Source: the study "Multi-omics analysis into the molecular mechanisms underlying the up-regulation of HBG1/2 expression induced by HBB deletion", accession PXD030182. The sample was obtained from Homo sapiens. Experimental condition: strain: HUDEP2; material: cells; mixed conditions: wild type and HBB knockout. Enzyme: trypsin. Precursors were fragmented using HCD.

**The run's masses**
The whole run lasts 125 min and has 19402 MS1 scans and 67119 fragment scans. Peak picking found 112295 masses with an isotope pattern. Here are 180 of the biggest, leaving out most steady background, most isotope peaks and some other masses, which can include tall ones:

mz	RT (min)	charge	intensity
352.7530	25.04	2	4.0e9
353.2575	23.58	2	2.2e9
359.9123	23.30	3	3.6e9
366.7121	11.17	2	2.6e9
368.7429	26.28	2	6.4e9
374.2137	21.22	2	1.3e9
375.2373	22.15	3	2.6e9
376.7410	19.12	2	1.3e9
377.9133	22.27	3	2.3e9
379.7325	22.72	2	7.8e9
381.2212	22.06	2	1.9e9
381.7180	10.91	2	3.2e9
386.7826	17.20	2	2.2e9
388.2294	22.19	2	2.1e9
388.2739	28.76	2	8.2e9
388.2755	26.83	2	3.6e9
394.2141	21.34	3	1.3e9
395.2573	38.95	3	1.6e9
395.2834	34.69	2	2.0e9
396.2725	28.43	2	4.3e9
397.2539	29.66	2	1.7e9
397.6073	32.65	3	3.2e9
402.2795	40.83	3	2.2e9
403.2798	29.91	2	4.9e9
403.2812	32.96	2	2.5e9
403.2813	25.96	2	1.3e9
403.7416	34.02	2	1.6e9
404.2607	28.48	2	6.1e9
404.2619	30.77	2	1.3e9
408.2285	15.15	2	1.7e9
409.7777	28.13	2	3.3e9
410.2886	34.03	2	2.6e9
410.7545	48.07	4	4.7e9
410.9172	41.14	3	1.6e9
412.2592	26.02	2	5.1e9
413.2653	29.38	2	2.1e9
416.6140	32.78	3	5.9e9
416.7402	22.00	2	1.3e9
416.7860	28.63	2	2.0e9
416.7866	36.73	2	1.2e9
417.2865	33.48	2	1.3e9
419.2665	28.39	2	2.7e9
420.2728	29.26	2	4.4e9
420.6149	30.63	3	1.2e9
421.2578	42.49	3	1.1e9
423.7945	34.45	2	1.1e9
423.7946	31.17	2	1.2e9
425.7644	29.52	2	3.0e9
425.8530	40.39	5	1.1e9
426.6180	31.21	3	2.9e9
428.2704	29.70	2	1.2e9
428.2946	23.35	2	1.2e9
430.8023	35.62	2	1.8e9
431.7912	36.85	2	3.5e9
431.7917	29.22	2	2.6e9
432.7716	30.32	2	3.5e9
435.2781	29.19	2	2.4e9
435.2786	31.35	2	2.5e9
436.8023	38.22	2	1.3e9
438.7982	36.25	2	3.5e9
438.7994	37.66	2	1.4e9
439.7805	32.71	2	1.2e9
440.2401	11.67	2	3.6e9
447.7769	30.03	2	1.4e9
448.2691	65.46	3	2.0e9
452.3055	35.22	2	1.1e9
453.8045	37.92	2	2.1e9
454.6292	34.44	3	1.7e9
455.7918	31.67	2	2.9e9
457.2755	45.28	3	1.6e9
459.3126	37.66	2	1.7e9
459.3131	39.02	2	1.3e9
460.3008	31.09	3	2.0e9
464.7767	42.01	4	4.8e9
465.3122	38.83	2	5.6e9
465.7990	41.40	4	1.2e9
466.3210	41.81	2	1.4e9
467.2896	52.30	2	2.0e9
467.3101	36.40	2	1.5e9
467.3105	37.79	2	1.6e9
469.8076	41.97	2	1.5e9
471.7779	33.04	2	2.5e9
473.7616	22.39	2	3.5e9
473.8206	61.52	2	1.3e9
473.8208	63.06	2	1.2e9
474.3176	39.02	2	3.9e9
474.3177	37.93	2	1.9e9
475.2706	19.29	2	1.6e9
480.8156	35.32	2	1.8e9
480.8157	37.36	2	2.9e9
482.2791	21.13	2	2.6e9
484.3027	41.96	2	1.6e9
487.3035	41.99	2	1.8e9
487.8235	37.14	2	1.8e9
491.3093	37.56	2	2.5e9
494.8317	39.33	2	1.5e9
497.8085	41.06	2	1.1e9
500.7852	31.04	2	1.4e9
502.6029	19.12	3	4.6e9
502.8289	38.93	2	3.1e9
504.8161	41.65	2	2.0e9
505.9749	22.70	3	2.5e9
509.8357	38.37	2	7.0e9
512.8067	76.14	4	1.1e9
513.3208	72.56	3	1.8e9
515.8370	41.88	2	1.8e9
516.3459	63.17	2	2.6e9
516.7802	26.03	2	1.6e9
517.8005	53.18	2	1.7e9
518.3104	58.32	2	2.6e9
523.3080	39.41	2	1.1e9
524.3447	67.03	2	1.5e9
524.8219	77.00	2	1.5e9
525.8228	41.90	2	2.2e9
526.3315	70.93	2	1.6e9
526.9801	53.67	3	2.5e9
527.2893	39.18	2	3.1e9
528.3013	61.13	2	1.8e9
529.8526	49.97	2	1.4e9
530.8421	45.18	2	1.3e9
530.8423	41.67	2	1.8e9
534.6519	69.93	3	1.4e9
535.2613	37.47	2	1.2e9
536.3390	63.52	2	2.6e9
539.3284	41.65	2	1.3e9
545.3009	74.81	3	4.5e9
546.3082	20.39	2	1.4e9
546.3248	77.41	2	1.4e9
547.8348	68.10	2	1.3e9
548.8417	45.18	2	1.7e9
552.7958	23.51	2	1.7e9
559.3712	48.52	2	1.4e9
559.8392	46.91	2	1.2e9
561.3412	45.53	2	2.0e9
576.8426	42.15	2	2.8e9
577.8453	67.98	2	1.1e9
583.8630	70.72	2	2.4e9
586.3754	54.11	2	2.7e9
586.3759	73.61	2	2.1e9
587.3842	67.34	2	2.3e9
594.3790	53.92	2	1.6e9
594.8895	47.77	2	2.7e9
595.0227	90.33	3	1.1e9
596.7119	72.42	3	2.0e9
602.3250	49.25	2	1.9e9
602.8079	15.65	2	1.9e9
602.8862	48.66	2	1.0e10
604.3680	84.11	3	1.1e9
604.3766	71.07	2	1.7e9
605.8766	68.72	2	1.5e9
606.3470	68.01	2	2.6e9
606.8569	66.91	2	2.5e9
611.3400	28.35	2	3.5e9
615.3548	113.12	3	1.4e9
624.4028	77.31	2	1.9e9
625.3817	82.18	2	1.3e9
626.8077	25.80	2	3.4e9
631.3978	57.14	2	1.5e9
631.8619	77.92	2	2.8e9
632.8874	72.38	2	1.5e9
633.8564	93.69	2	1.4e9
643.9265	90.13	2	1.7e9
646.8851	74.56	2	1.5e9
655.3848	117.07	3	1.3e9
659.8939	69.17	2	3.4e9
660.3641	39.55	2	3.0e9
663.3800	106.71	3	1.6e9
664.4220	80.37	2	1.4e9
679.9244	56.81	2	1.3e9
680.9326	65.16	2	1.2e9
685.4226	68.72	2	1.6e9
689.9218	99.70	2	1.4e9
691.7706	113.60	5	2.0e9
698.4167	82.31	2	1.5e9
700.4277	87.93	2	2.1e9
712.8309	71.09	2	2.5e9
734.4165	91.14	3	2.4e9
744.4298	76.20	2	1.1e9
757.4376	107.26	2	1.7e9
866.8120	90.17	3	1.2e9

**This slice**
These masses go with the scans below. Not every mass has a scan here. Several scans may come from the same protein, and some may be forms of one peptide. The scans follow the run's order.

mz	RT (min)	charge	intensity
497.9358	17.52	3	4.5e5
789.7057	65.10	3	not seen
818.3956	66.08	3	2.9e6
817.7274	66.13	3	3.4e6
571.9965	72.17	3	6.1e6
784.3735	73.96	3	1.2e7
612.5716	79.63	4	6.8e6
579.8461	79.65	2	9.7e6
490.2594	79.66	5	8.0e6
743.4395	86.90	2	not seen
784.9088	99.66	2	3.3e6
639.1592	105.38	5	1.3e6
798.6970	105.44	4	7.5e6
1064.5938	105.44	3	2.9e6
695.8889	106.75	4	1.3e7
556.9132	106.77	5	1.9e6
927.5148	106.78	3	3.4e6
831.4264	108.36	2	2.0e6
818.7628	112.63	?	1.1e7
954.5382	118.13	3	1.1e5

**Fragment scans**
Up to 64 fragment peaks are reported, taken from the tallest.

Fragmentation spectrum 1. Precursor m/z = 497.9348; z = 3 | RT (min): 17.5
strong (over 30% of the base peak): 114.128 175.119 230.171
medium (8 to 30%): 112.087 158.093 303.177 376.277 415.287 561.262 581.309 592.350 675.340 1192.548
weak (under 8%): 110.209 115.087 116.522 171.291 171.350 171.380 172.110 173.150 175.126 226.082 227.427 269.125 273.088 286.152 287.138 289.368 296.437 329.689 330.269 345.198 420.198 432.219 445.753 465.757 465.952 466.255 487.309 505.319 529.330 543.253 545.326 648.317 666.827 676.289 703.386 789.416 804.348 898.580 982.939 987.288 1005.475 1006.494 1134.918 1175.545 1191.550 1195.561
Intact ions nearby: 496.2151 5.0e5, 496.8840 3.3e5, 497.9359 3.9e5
Candidate: no confident match

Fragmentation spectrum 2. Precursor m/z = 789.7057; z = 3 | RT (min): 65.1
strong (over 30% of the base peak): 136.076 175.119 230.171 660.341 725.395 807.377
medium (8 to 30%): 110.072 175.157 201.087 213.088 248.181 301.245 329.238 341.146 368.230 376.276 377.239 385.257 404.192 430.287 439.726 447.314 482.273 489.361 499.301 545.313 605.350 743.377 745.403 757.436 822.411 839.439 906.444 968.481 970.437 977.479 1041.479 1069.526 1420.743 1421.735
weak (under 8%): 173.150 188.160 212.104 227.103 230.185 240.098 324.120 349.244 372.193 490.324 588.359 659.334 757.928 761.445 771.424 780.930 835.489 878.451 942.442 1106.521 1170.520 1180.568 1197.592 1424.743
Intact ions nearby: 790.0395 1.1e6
Candidate: [TMT6plex]-VTDDM[Oxidation]YAEQTENPENPLR
Match confidence: very high
Protein: Transcriptional regulator QRICH1 (QRICH1, Q2TAL8)
Interpreted peaks: 136.08 immonium Y, 230.17 intact tag, 660.34 b4, 807.38 b5, 725.40 y6, 175.12 y1, 385.26 y3, 545.31 b3, 743.38 b5-CH4SO, 839.44 y7, 499.30 y4, 341.15 int. ENP, 970.44 b6, 968.48 y8, 1069.53 y9, 482.27 y4-NH3, 329.24 b1, 368.23 y3-NH3, 977.48 b7-CH4SO, 1041.48 b7, 822.41 y7-NH3, 201.09 int. AE, 906.44 b6-CH4SO, 430.29 b2, 301.25 a1, 212.10 int. NP, 1197.59 y10, 227.10 int. PE, 1170.52 b8, 942.44 a6, 1106.52 b8-CH4SO, 1180.57 y10-NH3

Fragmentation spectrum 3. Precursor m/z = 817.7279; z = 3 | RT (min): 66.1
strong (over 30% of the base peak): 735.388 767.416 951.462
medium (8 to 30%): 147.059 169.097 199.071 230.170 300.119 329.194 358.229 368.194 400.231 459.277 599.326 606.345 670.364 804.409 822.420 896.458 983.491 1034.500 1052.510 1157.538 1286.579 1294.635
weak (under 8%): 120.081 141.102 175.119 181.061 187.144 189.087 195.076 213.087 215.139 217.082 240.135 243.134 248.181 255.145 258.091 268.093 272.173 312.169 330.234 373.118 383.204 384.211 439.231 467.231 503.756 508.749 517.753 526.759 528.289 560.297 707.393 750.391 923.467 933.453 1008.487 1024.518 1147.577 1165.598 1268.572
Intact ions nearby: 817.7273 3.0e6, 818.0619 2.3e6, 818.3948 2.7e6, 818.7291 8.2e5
Candidate: [+229.1629]-QTFESETLEC[+71.0371]SEPAAQAGPR
Match confidence: high
Protein: Dedicator of cytokinesis protein 8 (DOCK8, Q8NF50)
Interpreted peaks: 767.42 y8, 735.39 b4, 951.46 b6, 1052.51 b7, 1034.50 b7-H2O, 983.49 y10, 822.42 b5, 1157.54 y11, 606.35 b3, 459.28 b2, 896.46 y9, 358.23 b1, 230.17 intact tag, 670.36 y7, 599.33 y6, 368.19 int. PAAQ, 1294.64 b9, 169.10 int. PA, 1286.58 y12, 199.07 int. ES-H2O, 804.41 b5-H2O, 400.23 y4, 329.19 y3, 923.47 a6, 187.14 int. TL-CO, 384.21 y8++, 528.29 y5, 255.15 y2-NH3, 141.10 int. PA-CO, 240.14 int. PAA, 120.08 immonium F, 217.08 int. ES, 1165.60 b8, 750.39 y8-NH3, 215.14 int. TL, 312.17 y3-NH3, 933.45 b6-H2O, 175.12 y1, 707.39 a4, 272.17 y2, 1024.52 a7, 383.20 y4-NH3, 1147.58 b8-H2O, 439.23 int. PAAQA, 243.13 int. LE, 189.09 int. ES-CO, 330.23 a1, 1268.57 y12-H2O

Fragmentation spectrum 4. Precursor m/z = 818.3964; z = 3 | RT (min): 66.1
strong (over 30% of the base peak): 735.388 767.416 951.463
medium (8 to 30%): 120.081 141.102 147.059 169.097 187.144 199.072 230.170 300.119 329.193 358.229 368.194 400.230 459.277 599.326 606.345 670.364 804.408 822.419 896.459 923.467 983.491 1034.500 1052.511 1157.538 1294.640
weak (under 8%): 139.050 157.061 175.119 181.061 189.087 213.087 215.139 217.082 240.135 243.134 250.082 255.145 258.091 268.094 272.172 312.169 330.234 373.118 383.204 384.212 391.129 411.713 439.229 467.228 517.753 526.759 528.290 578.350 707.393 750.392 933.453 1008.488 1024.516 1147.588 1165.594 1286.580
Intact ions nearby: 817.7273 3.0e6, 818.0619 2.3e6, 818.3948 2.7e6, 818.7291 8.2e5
Candidate: [+229.1629]-QTFESETLEC[+71.0371]SEPAAQAGPR via the M+2 peak
Match confidence: high
Protein: Dedicator of cytokinesis protein 8 (DOCK8, Q8NF50)
Interpreted peaks: 767.42 y8, 735.39 b4, 951.46 b6, 1034.50 b7-H2O, 1052.51 b7, 983.49 y10, 822.42 b5, 606.35 b3, 459.28 b2, 1157.54 y11, 358.23 b1, 599.33 y6, 230.17 intact tag, 368.19 int. PAAQ, 670.36 y7, 400.23 y4, 169.10 int. PA, 896.46 y9, 923.47 a6, 199.07 int. ES-H2O, 1294.64 b9, 804.41 b5-H2O, 329.19 y3, 187.14 int. TL-CO, 120.08 immonium F, 141.10 int. PA-CO, 215.14 int. TL, 255.15 y2-NH3, 528.29 y5, 240.14 int. PAA, 217.08 int. ES, 1286.58 y12, 373.12 int. EC[+71.0371]S-H2O, 707.39 a4, 384.21 y8++, 312.17 y3-NH3, 750.39 y8-NH3, 175.12 y1, 1165.59 b8, 1024.52 a7, 243.13 int. LE, 272.17 y2, 383.20 y4-NH3, 578.35 a3, 933.45 b6-H2O, 189.09 int. ES-CO, 1147.59 b8-H2O, 330.23 a1, 439.23 int. PAAQA, 391.13 int. EC[+71.0371]S

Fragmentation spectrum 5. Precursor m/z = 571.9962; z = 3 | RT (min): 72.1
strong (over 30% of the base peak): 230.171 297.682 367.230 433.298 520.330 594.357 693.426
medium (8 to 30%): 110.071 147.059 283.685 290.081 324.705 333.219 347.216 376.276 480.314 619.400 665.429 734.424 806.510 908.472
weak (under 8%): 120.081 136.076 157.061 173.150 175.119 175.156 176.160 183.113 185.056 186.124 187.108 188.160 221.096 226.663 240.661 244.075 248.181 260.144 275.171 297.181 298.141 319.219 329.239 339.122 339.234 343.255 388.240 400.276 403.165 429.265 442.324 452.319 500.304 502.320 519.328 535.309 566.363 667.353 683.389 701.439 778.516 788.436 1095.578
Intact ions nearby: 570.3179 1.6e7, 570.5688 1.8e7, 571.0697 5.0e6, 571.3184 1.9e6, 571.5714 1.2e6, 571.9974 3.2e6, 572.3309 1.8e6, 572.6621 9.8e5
Candidate: [+229.1629]-HLNVLC[+71.0371]DVSGK[+229.1629]
Match confidence: high
Protein: Dedicator of cytokinesis protein 8 (DOCK8, Q8NF50)
Interpreted peaks: 297.68 b3++, 520.33 y3, 594.36 b3, 230.17 intact tag, 693.43 b4, 433.30 y2, 367.23 b1, 347.22 b4++, 480.31 b2, 110.07 immonium H, 376.28 y1, 734.42 y5, 619.40 y4, 665.43 a4, 806.51 b5, 290.08 int. C[+71.0371]D, 908.47 y6, 187.11 int. VS, 566.36 a3, 403.17 int. LC[+71.0371]D, 339.23 a1, 240.66 b2++, 1095.58 b7, 778.52 a5, 452.32 a2, 502.32 y3-H2O

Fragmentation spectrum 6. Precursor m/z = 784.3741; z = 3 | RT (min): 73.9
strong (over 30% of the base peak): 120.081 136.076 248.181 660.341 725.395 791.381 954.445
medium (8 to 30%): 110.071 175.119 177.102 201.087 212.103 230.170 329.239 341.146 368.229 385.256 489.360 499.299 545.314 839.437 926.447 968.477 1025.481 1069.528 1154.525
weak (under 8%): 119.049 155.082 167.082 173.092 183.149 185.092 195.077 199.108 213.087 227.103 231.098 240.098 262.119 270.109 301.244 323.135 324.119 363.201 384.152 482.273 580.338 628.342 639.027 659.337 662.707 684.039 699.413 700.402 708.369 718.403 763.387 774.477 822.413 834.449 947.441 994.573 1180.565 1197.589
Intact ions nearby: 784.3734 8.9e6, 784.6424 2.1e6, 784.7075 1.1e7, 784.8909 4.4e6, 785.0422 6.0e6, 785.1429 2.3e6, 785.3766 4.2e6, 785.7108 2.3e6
Against scan 2, this peptide measures about 15.99 Da lighter. Recurring here: scan 2's y1, y3, y4, y6, y7, y8, y9 and y10. Shifted by that mass: that scan's b5 to 791.38, b6 to 954.45, b7 to 1025.48, b8 to 1154.53.
Candidate: [TMT6plex]-VTDDMYAEQTENPENPLR
Match confidence: very high
Protein: Transcriptional regulator QRICH1 (QRICH1, Q2TAL8)
Interpreted peaks: 136.08 immonium Y, 660.34 b4, 791.38 b5, 725.40 y6, 954.45 b6, 385.26 y3, 839.44 y7, 499.30 y4, 175.12 y1, 1025.48 b7, 230.17 intact tag, 1069.53 y9, 341.15 int. ENP, 926.45 a6, 968.48 y8, 545.31 b3, 1154.53 b8, 368.23 y3-NH3, 201.09 int. AE, 212.10 int. NP, 329.24 b1, 482.27 y4-NH3, 763.39 a5, 227.10 int. PE, 822.41 y7-NH3, 323.14 int. ENP-H2O, 628.34 y5, 1197.59 y10, 213.09 int. TE-H2O, 173.09 int. AE-CO, 708.37 y6-NH3, 301.24 a1, 1180.57 y10-NH3, 199.11 int. PE-CO, 231.10 int. TE, 363.20 y6++

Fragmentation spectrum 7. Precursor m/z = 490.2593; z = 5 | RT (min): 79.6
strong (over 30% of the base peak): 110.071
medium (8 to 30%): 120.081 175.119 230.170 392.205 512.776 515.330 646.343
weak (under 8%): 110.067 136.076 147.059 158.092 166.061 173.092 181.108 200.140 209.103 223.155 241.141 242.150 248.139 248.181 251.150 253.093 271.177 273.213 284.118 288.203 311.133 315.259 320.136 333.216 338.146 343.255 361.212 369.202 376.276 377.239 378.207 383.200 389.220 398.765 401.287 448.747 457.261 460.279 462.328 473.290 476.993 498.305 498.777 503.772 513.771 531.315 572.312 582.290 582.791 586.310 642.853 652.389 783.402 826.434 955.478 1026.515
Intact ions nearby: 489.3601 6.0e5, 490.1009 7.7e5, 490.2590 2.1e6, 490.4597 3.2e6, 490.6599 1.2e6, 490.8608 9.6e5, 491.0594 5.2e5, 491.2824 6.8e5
Candidate: [+229.1629]-MVADHLQFLHAEC[+71.0371]HNIIR
Match confidence: high
Protein: Cullin-2 (CUL2, Q13617)
Interpreted peaks: 110.07 immonium H, 646.34 b4, 392.21 b5++, 120.08 immonium F, 512.78 b7++, 175.12 y1, 515.33 y4, 230.17 intact tag, 288.20 y2, 361.21 b1, 401.29 y3, 460.28 b2, 448.75 b6++, 586.31 b8++, 652.39 y5, 783.40 b5, 209.10 int. HA, 1026.52 y8, 826.43 y6, 531.32 b3, 223.16 int. HL-CO, 251.15 int. HL, 271.18 y2-NH3, 955.48 y7, 181.11 int. HA-CO, 498.31 y4-NH3, 242.15 int. LQ, 582.79 y9++ M+1, 503.77 b7-H2O++, 582.29 y9++, 642.85 b9++, 253.09 int. DH, 333.22 a1, 320.14 int. HAE-H2O, 383.20 b5-H2O++, 389.22 int. LQF, 158.09 y1-NH3, 338.15 int. HAE

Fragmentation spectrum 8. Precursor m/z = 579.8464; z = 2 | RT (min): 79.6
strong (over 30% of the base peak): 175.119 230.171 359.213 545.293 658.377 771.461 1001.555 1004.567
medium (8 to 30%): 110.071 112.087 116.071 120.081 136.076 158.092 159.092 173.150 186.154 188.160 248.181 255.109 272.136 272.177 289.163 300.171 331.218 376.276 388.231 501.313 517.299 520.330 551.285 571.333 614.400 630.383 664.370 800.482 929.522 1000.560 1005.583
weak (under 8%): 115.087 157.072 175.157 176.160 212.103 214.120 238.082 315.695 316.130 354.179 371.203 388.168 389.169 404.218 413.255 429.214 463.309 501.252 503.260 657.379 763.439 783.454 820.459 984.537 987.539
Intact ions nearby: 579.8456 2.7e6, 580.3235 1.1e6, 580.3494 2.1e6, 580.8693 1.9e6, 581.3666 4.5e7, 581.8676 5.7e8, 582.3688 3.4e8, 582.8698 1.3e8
Candidate: [TMT6plex]-EWLIVNR
Match confidence: very high
Protein: Dedicator of cytokinesis protein 8 (DOCK8, Q8NF50)
Interpreted peaks: 230.17 intact tag, 658.38 b3, 175.12 y1, 545.29 b2, 359.21 b1, 771.46 b4, 800.48 y6, 272.14 y2-NH3, 331.22 a1, 159.09 immonium W, 112.09 immonium R-NH3, 158.09 y1-NH3, 630.38 a3, 300.17 int. WL, 289.16 y2, 517.30 a2, 272.18 int. WL-CO, 614.40 y5, 501.31 y4, 388.23 y3, 571.33 precursor-NH3++, 214.12 int. VN, 413.26 int. WLI, 371.20 y3-NH3, 783.45 y6-NH3

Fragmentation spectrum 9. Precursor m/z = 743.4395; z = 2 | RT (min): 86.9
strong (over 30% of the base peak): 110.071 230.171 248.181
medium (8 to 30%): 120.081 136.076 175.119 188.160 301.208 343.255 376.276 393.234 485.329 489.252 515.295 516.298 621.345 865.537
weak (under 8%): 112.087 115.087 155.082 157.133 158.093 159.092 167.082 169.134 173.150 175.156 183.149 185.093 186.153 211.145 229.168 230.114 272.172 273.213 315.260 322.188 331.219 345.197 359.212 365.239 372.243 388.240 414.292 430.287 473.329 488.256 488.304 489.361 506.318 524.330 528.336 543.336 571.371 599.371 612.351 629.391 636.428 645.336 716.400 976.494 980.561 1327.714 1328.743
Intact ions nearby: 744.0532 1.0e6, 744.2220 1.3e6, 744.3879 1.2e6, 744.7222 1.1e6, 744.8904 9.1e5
Candidate: [TMT6plex]-YLN[Deamidated]TQFIK[TMT6plex]
Match confidence: very high
Protein: Cullin-2 (CUL2, Q13617)
Interpreted peaks: 230.17 intact tag, 376.28 y1, 621.35 b3, 120.08 immonium F, 393.23 b1, 136.08 immonium Y, 865.54 y5, 489.36 y2, 488.30 b2-H2O, 365.24 a1, 980.56 y6, 636.43 y3, 506.32 b2

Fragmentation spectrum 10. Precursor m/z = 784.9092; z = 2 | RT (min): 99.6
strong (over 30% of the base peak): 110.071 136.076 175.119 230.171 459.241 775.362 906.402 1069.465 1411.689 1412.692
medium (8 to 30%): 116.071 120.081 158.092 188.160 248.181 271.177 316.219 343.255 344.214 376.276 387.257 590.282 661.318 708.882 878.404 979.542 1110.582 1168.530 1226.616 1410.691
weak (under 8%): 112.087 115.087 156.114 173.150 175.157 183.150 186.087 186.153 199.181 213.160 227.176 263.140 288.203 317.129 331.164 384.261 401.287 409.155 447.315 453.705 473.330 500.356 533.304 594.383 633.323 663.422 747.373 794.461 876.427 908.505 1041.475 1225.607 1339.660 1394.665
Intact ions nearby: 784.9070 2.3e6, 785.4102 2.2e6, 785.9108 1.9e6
Candidate: [TMT6plex]-NDMANMYVLLR
Match confidence: very high
Protein: Cullin-2 (CUL2, Q13617)
Interpreted peaks: 230.17 intact tag, 175.12 y1, 775.36 b5, 136.08 immonium Y, 906.40 b6, 459.24 b2, 1069.47 b7, 1110.58 y9, 590.28 b3, 661.32 b4, 344.21 b1, 158.09 y1-NH3, 271.18 y2-NH3, 979.54 y8, 1168.53 b8, 878.40 a6, 1226.62 y10 M+1, 316.22 a1, 1225.61 y10, 794.46 y6, 1041.48 a7, 317.13 int. MAN, 186.09 int. AN, 112.09 immonium R-NH3, 288.20 y2, 384.26 y3-NH3, 199.18 int. LL-CO, 401.29 y3, 500.36 y4, 663.42 y5, 908.51 y7, 409.16 int. NMY, 227.18 int. LL, 263.14 int. YV, 213.16 int. VL, 633.32 a4

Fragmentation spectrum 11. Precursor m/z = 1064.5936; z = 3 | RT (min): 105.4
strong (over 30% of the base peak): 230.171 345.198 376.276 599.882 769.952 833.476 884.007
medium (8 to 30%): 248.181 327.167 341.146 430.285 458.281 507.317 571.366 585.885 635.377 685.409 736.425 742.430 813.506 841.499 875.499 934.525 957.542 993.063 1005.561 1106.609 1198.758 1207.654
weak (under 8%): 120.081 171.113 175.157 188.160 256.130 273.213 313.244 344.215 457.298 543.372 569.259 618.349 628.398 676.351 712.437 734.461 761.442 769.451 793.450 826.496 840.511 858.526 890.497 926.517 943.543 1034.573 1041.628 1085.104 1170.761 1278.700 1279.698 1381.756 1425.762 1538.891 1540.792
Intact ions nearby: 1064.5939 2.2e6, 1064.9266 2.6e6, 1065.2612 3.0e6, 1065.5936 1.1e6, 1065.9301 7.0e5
Candidate: [TMT6plex]-DLLNGVK[TMT6plex]PQDIDFATTATPTQMK[TMT6plex]
Match confidence: very high
Protein: CCA tRNA nucleotidyltransferase 1, mitochondrial (TRNT1, Q96Q11)
Interpreted peaks: 230.17 intact tag, 833.48 y5, 769.95 b10++, 884.01 b12++, 599.88 b7++, 345.20 b1, 376.28 y1, 458.28 b2, 507.32 y2, 841.50 b6, 742.43 b5, 571.37 b3, 934.53 y6, 685.41 b4, 635.38 y3, 1198.76 b7, 1005.56 y7, 957.54 b13++, 1106.61 y8, 993.06 b14++, 430.29 a2, 1207.65 y9, 875.50 b12-NH3++, 736.43 y4, 813.51 a6, 327.17 int. PTQ, 341.15 int. PQD, 712.44 b9++, 1425.76 y11, 1034.57 b15-H2O++, 569.26 int. PQDID, 826.50 b11++, 618.35 y3-NH3, 543.37 a3, 628.40 int. NGVK[TMT6plex], 761.44 b10-NH3++, 1279.70 y10 M+1, 120.08 immonium F, 1540.79 y12, 1085.10 b16-H2O++, 1170.76 a7, 1538.89 b10, 1278.70 y10

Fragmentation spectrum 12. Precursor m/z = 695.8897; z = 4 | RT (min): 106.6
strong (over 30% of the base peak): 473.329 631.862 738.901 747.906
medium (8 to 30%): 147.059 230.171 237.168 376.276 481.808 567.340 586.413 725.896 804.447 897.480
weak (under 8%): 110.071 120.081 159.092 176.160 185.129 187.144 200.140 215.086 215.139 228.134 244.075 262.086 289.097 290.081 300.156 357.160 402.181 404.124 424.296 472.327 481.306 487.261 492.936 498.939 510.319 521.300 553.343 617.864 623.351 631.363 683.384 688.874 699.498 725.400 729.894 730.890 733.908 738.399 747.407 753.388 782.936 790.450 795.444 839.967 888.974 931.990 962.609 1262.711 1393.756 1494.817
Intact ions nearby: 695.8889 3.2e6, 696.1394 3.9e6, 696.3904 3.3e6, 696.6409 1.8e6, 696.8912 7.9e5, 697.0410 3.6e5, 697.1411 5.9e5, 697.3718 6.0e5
Candidate: [+229.1629]-K[+229.1629]FLDGNEMTLADC[+71.0371]NLLPK[+229.1629]
Match confidence: high
Protein: Chloride intracellular channel protein 4 (CLIC4, Q9Y696)
Interpreted peaks: 473.33 y2, 631.86 b7++, 747.91 b9++, 738.90 b9-H2O++, 376.28 y1, 481.81 b4++, 897.48 b12++, 230.17 intact tag, 586.41 y3, 237.17 y2++, 567.34 b6++, 804.45 b10++, 289.10 int. C[+71.0371]N, 795.44 b10-H2O++, 962.61 b4, 839.97 b11++, 290.08 int. DC[+71.0371], 262.09 int. DC[+71.0371]-CO, 215.14 int. TL, 120.08 immonium F, 1262.71 b7, 187.14 int. TL-CO, 200.14 int. NL-CO, 300.16 int. LAD, 424.30 b3++, 404.12 int. DC[+71.0371]N, 699.50 y4, 623.35 b7-NH3++, 510.32 b5++, 688.87 b8-NH3++, 228.13 int. NL, 402.18 int. C[+71.0371]NL, 185.13 int. LA, 1494.82 b9, 888.97 b12-NH3++, 1393.76 b8

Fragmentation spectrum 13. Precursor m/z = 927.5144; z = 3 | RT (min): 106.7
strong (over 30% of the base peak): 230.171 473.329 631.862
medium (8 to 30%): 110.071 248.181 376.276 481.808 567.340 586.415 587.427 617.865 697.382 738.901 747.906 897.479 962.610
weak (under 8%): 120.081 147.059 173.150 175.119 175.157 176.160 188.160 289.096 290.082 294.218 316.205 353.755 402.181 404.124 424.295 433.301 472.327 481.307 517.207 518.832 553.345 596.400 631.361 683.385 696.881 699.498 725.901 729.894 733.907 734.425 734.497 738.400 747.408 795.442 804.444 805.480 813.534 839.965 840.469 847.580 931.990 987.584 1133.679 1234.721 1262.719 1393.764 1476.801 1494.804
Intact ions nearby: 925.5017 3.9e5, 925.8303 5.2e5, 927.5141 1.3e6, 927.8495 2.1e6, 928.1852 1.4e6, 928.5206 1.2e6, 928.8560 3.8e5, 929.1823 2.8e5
The same neutral mass as scan 12, at another charge and at about the same time. Shared peaks include that scan's b9++, b10++, b11++, b12++, y1, y2, y3 and y4.
Candidate: [+229.1629]-K[+229.1629]FLDGNEMTLADC[+71.0371]NLLPK[+229.1629]
Match confidence: high
Protein: Chloride intracellular channel protein 4 (CLIC4, Q9Y696)
Interpreted peaks: 473.33 y2, 631.86 b7++, 230.17 intact tag, 481.81 b4++, 738.90 b9-H2O++, 376.28 y1, 747.91 b9++, 697.38 b8++, 567.34 b6++, 586.42 y3, 962.61 b4, 587.43 b1, 897.48 b12++, 1262.72 b7, 804.44 b10++, 795.44 b10-H2O++, 289.10 int. C[+71.0371]N, 402.18 int. C[+71.0371]NL, 699.50 y4, 1393.76 b8, 404.12 int. DC[+71.0371]N, 847.58 b3, 1133.68 b6, 1494.80 b9, 840.47 b11++ M+1, 120.08 immonium F, 517.21 int. DC[+71.0371]NL, 839.97 b11++, 813.53 y5, 734.50 b2, 1234.72 a7, 290.08 int. DC[+71.0371], 987.58 y6, 1476.80 b9-H2O, 424.30 b3++, 294.22 b1++

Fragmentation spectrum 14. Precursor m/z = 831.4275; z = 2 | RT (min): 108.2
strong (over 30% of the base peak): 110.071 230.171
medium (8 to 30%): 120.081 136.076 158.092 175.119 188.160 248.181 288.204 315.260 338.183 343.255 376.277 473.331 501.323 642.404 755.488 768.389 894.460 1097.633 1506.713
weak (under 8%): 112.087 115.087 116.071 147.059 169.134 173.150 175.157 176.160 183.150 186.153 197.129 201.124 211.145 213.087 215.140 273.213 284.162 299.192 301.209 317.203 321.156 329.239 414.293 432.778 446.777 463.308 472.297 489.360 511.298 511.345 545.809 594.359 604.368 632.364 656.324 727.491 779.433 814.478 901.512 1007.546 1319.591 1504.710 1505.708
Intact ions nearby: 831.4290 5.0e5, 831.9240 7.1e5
Candidate: [TMT6plex]-IASMFDLTSEYR
Match confidence: very high
Protein: Dedicator of cytokinesis protein 8 (DOCK8, Q8NF50)
Interpreted peaks: 230.17 intact tag, 175.12 y1, 120.08 immonium F, 338.18 y2, 343.26 b1, 136.08 immonium Y, 894.46 b6, 768.39 y6, 315.26 a1, 158.09 y1-NH3, 501.32 b3, 473.33 a3, 1319.59 y11, 414.29 b2, 321.16 y2-NH3, 632.36 b4, 779.43 b5, 112.09 immonium R-NH3, 604.37 a4, 1007.55 b7

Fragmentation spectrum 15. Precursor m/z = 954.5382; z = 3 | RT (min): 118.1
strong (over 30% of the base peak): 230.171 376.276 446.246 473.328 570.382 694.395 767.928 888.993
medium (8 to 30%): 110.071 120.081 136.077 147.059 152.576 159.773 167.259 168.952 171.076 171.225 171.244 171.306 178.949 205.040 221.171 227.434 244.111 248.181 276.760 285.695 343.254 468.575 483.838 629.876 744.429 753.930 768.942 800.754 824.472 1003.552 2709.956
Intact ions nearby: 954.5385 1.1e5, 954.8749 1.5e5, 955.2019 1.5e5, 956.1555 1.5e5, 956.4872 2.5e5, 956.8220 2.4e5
Candidate: [+229.1629]-TDVNK[+229.1629]IEEFLEEVLC[+71.0371]PPK[+229.1629]
Match confidence: high
Protein: Chloride intracellular channel protein 4 (CLIC4, Q9Y696)
Interpreted peaks: 570.38 y3, 230.17 intact tag, 376.28 y1, 473.33 y2, 888.99 b11++, 694.40 b8++, 767.93 b9++, 446.25 b2, 744.43 y4, 120.08 immonium F, 285.70 y3++, 629.88 b7++, 824.47 b10++

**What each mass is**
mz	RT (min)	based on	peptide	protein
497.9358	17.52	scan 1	unknown	-
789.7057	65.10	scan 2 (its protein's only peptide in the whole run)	[TMT6plex]-VTDDM[Oxidation]YAEQTENPENPLR	QRICH1 (rests on one peptide)
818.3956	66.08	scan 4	[+229.1629]-QTFESETLEC[+71.0371]SEPAAQAGPR via the M+2 peak	DOCK8
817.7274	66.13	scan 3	[+229.1629]-QTFESETLEC[+71.0371]SEPAAQAGPR	DOCK8
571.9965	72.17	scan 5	[+229.1629]-HLNVLC[+71.0371]DVSGK[+229.1629]	DOCK8
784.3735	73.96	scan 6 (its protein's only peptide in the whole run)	[TMT6plex]-VTDDMYAEQTENPENPLR	QRICH1 (rests on one peptide)
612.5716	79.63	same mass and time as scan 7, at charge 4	[+229.1629]-MVADHLQFLHAEC[+71.0371]HNIIR	CUL2
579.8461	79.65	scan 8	[TMT6plex]-EWLIVNR	DOCK8
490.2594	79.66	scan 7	[+229.1629]-MVADHLQFLHAEC[+71.0371]HNIIR	CUL2
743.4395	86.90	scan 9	[TMT6plex]-YLN[Deamidated]TQFIK[TMT6plex]	CUL2
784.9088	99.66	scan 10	[TMT6plex]-NDMANMYVLLR	CUL2
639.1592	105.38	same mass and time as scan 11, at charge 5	[TMT6plex]-DLLNGVK[TMT6plex]PQDIDFATTATPTQMK[TMT6plex]	TRNT1
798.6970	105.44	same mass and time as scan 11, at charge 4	[TMT6plex]-DLLNGVK[TMT6plex]PQDIDFATTATPTQMK[TMT6plex]	TRNT1
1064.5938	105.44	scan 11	[TMT6plex]-DLLNGVK[TMT6plex]PQDIDFATTATPTQMK[TMT6plex]	TRNT1
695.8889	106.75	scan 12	[+229.1629]-K[+229.1629]FLDGNEMTLADC[+71.0371]NLLPK[+229.1629]	CLIC4
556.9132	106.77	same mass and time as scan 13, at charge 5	[+229.1629]-K[+229.1629]FLDGNEMTLADC[+71.0371]NLLPK[+229.1629]	CLIC4
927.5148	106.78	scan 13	[+229.1629]-K[+229.1629]FLDGNEMTLADC[+71.0371]NLLPK[+229.1629]	CLIC4
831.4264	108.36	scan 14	[TMT6plex]-IASMFDLTSEYR	DOCK8
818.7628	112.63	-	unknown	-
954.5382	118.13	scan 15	[+229.1629]-TDVNK[+229.1629]IEEFLEEVLC[+71.0371]PPK[+229.1629]	CLIC4

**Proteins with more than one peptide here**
- Scans 3, 4, 5, 8 and 14: 4 peptides of Dedicator of cytokinesis protein 8 (DOCK8, Q8NF50). These scans cover residues 128-134, 161-191 and 1143-1154 of its 2099 residues.
- Scans 7, 9 and 10: 3 peptides of Cullin-2 (CUL2, Q13617). These scans cover residues 107-114, 270-287 and 292-302 of its 745 residues.
- Scans 12, 13 and 15: 2 peptides of Chloride intracellular channel protein 4 (CLIC4, Q9Y696). These scans cover residues 86-103 and 177-194 of its 253 residues.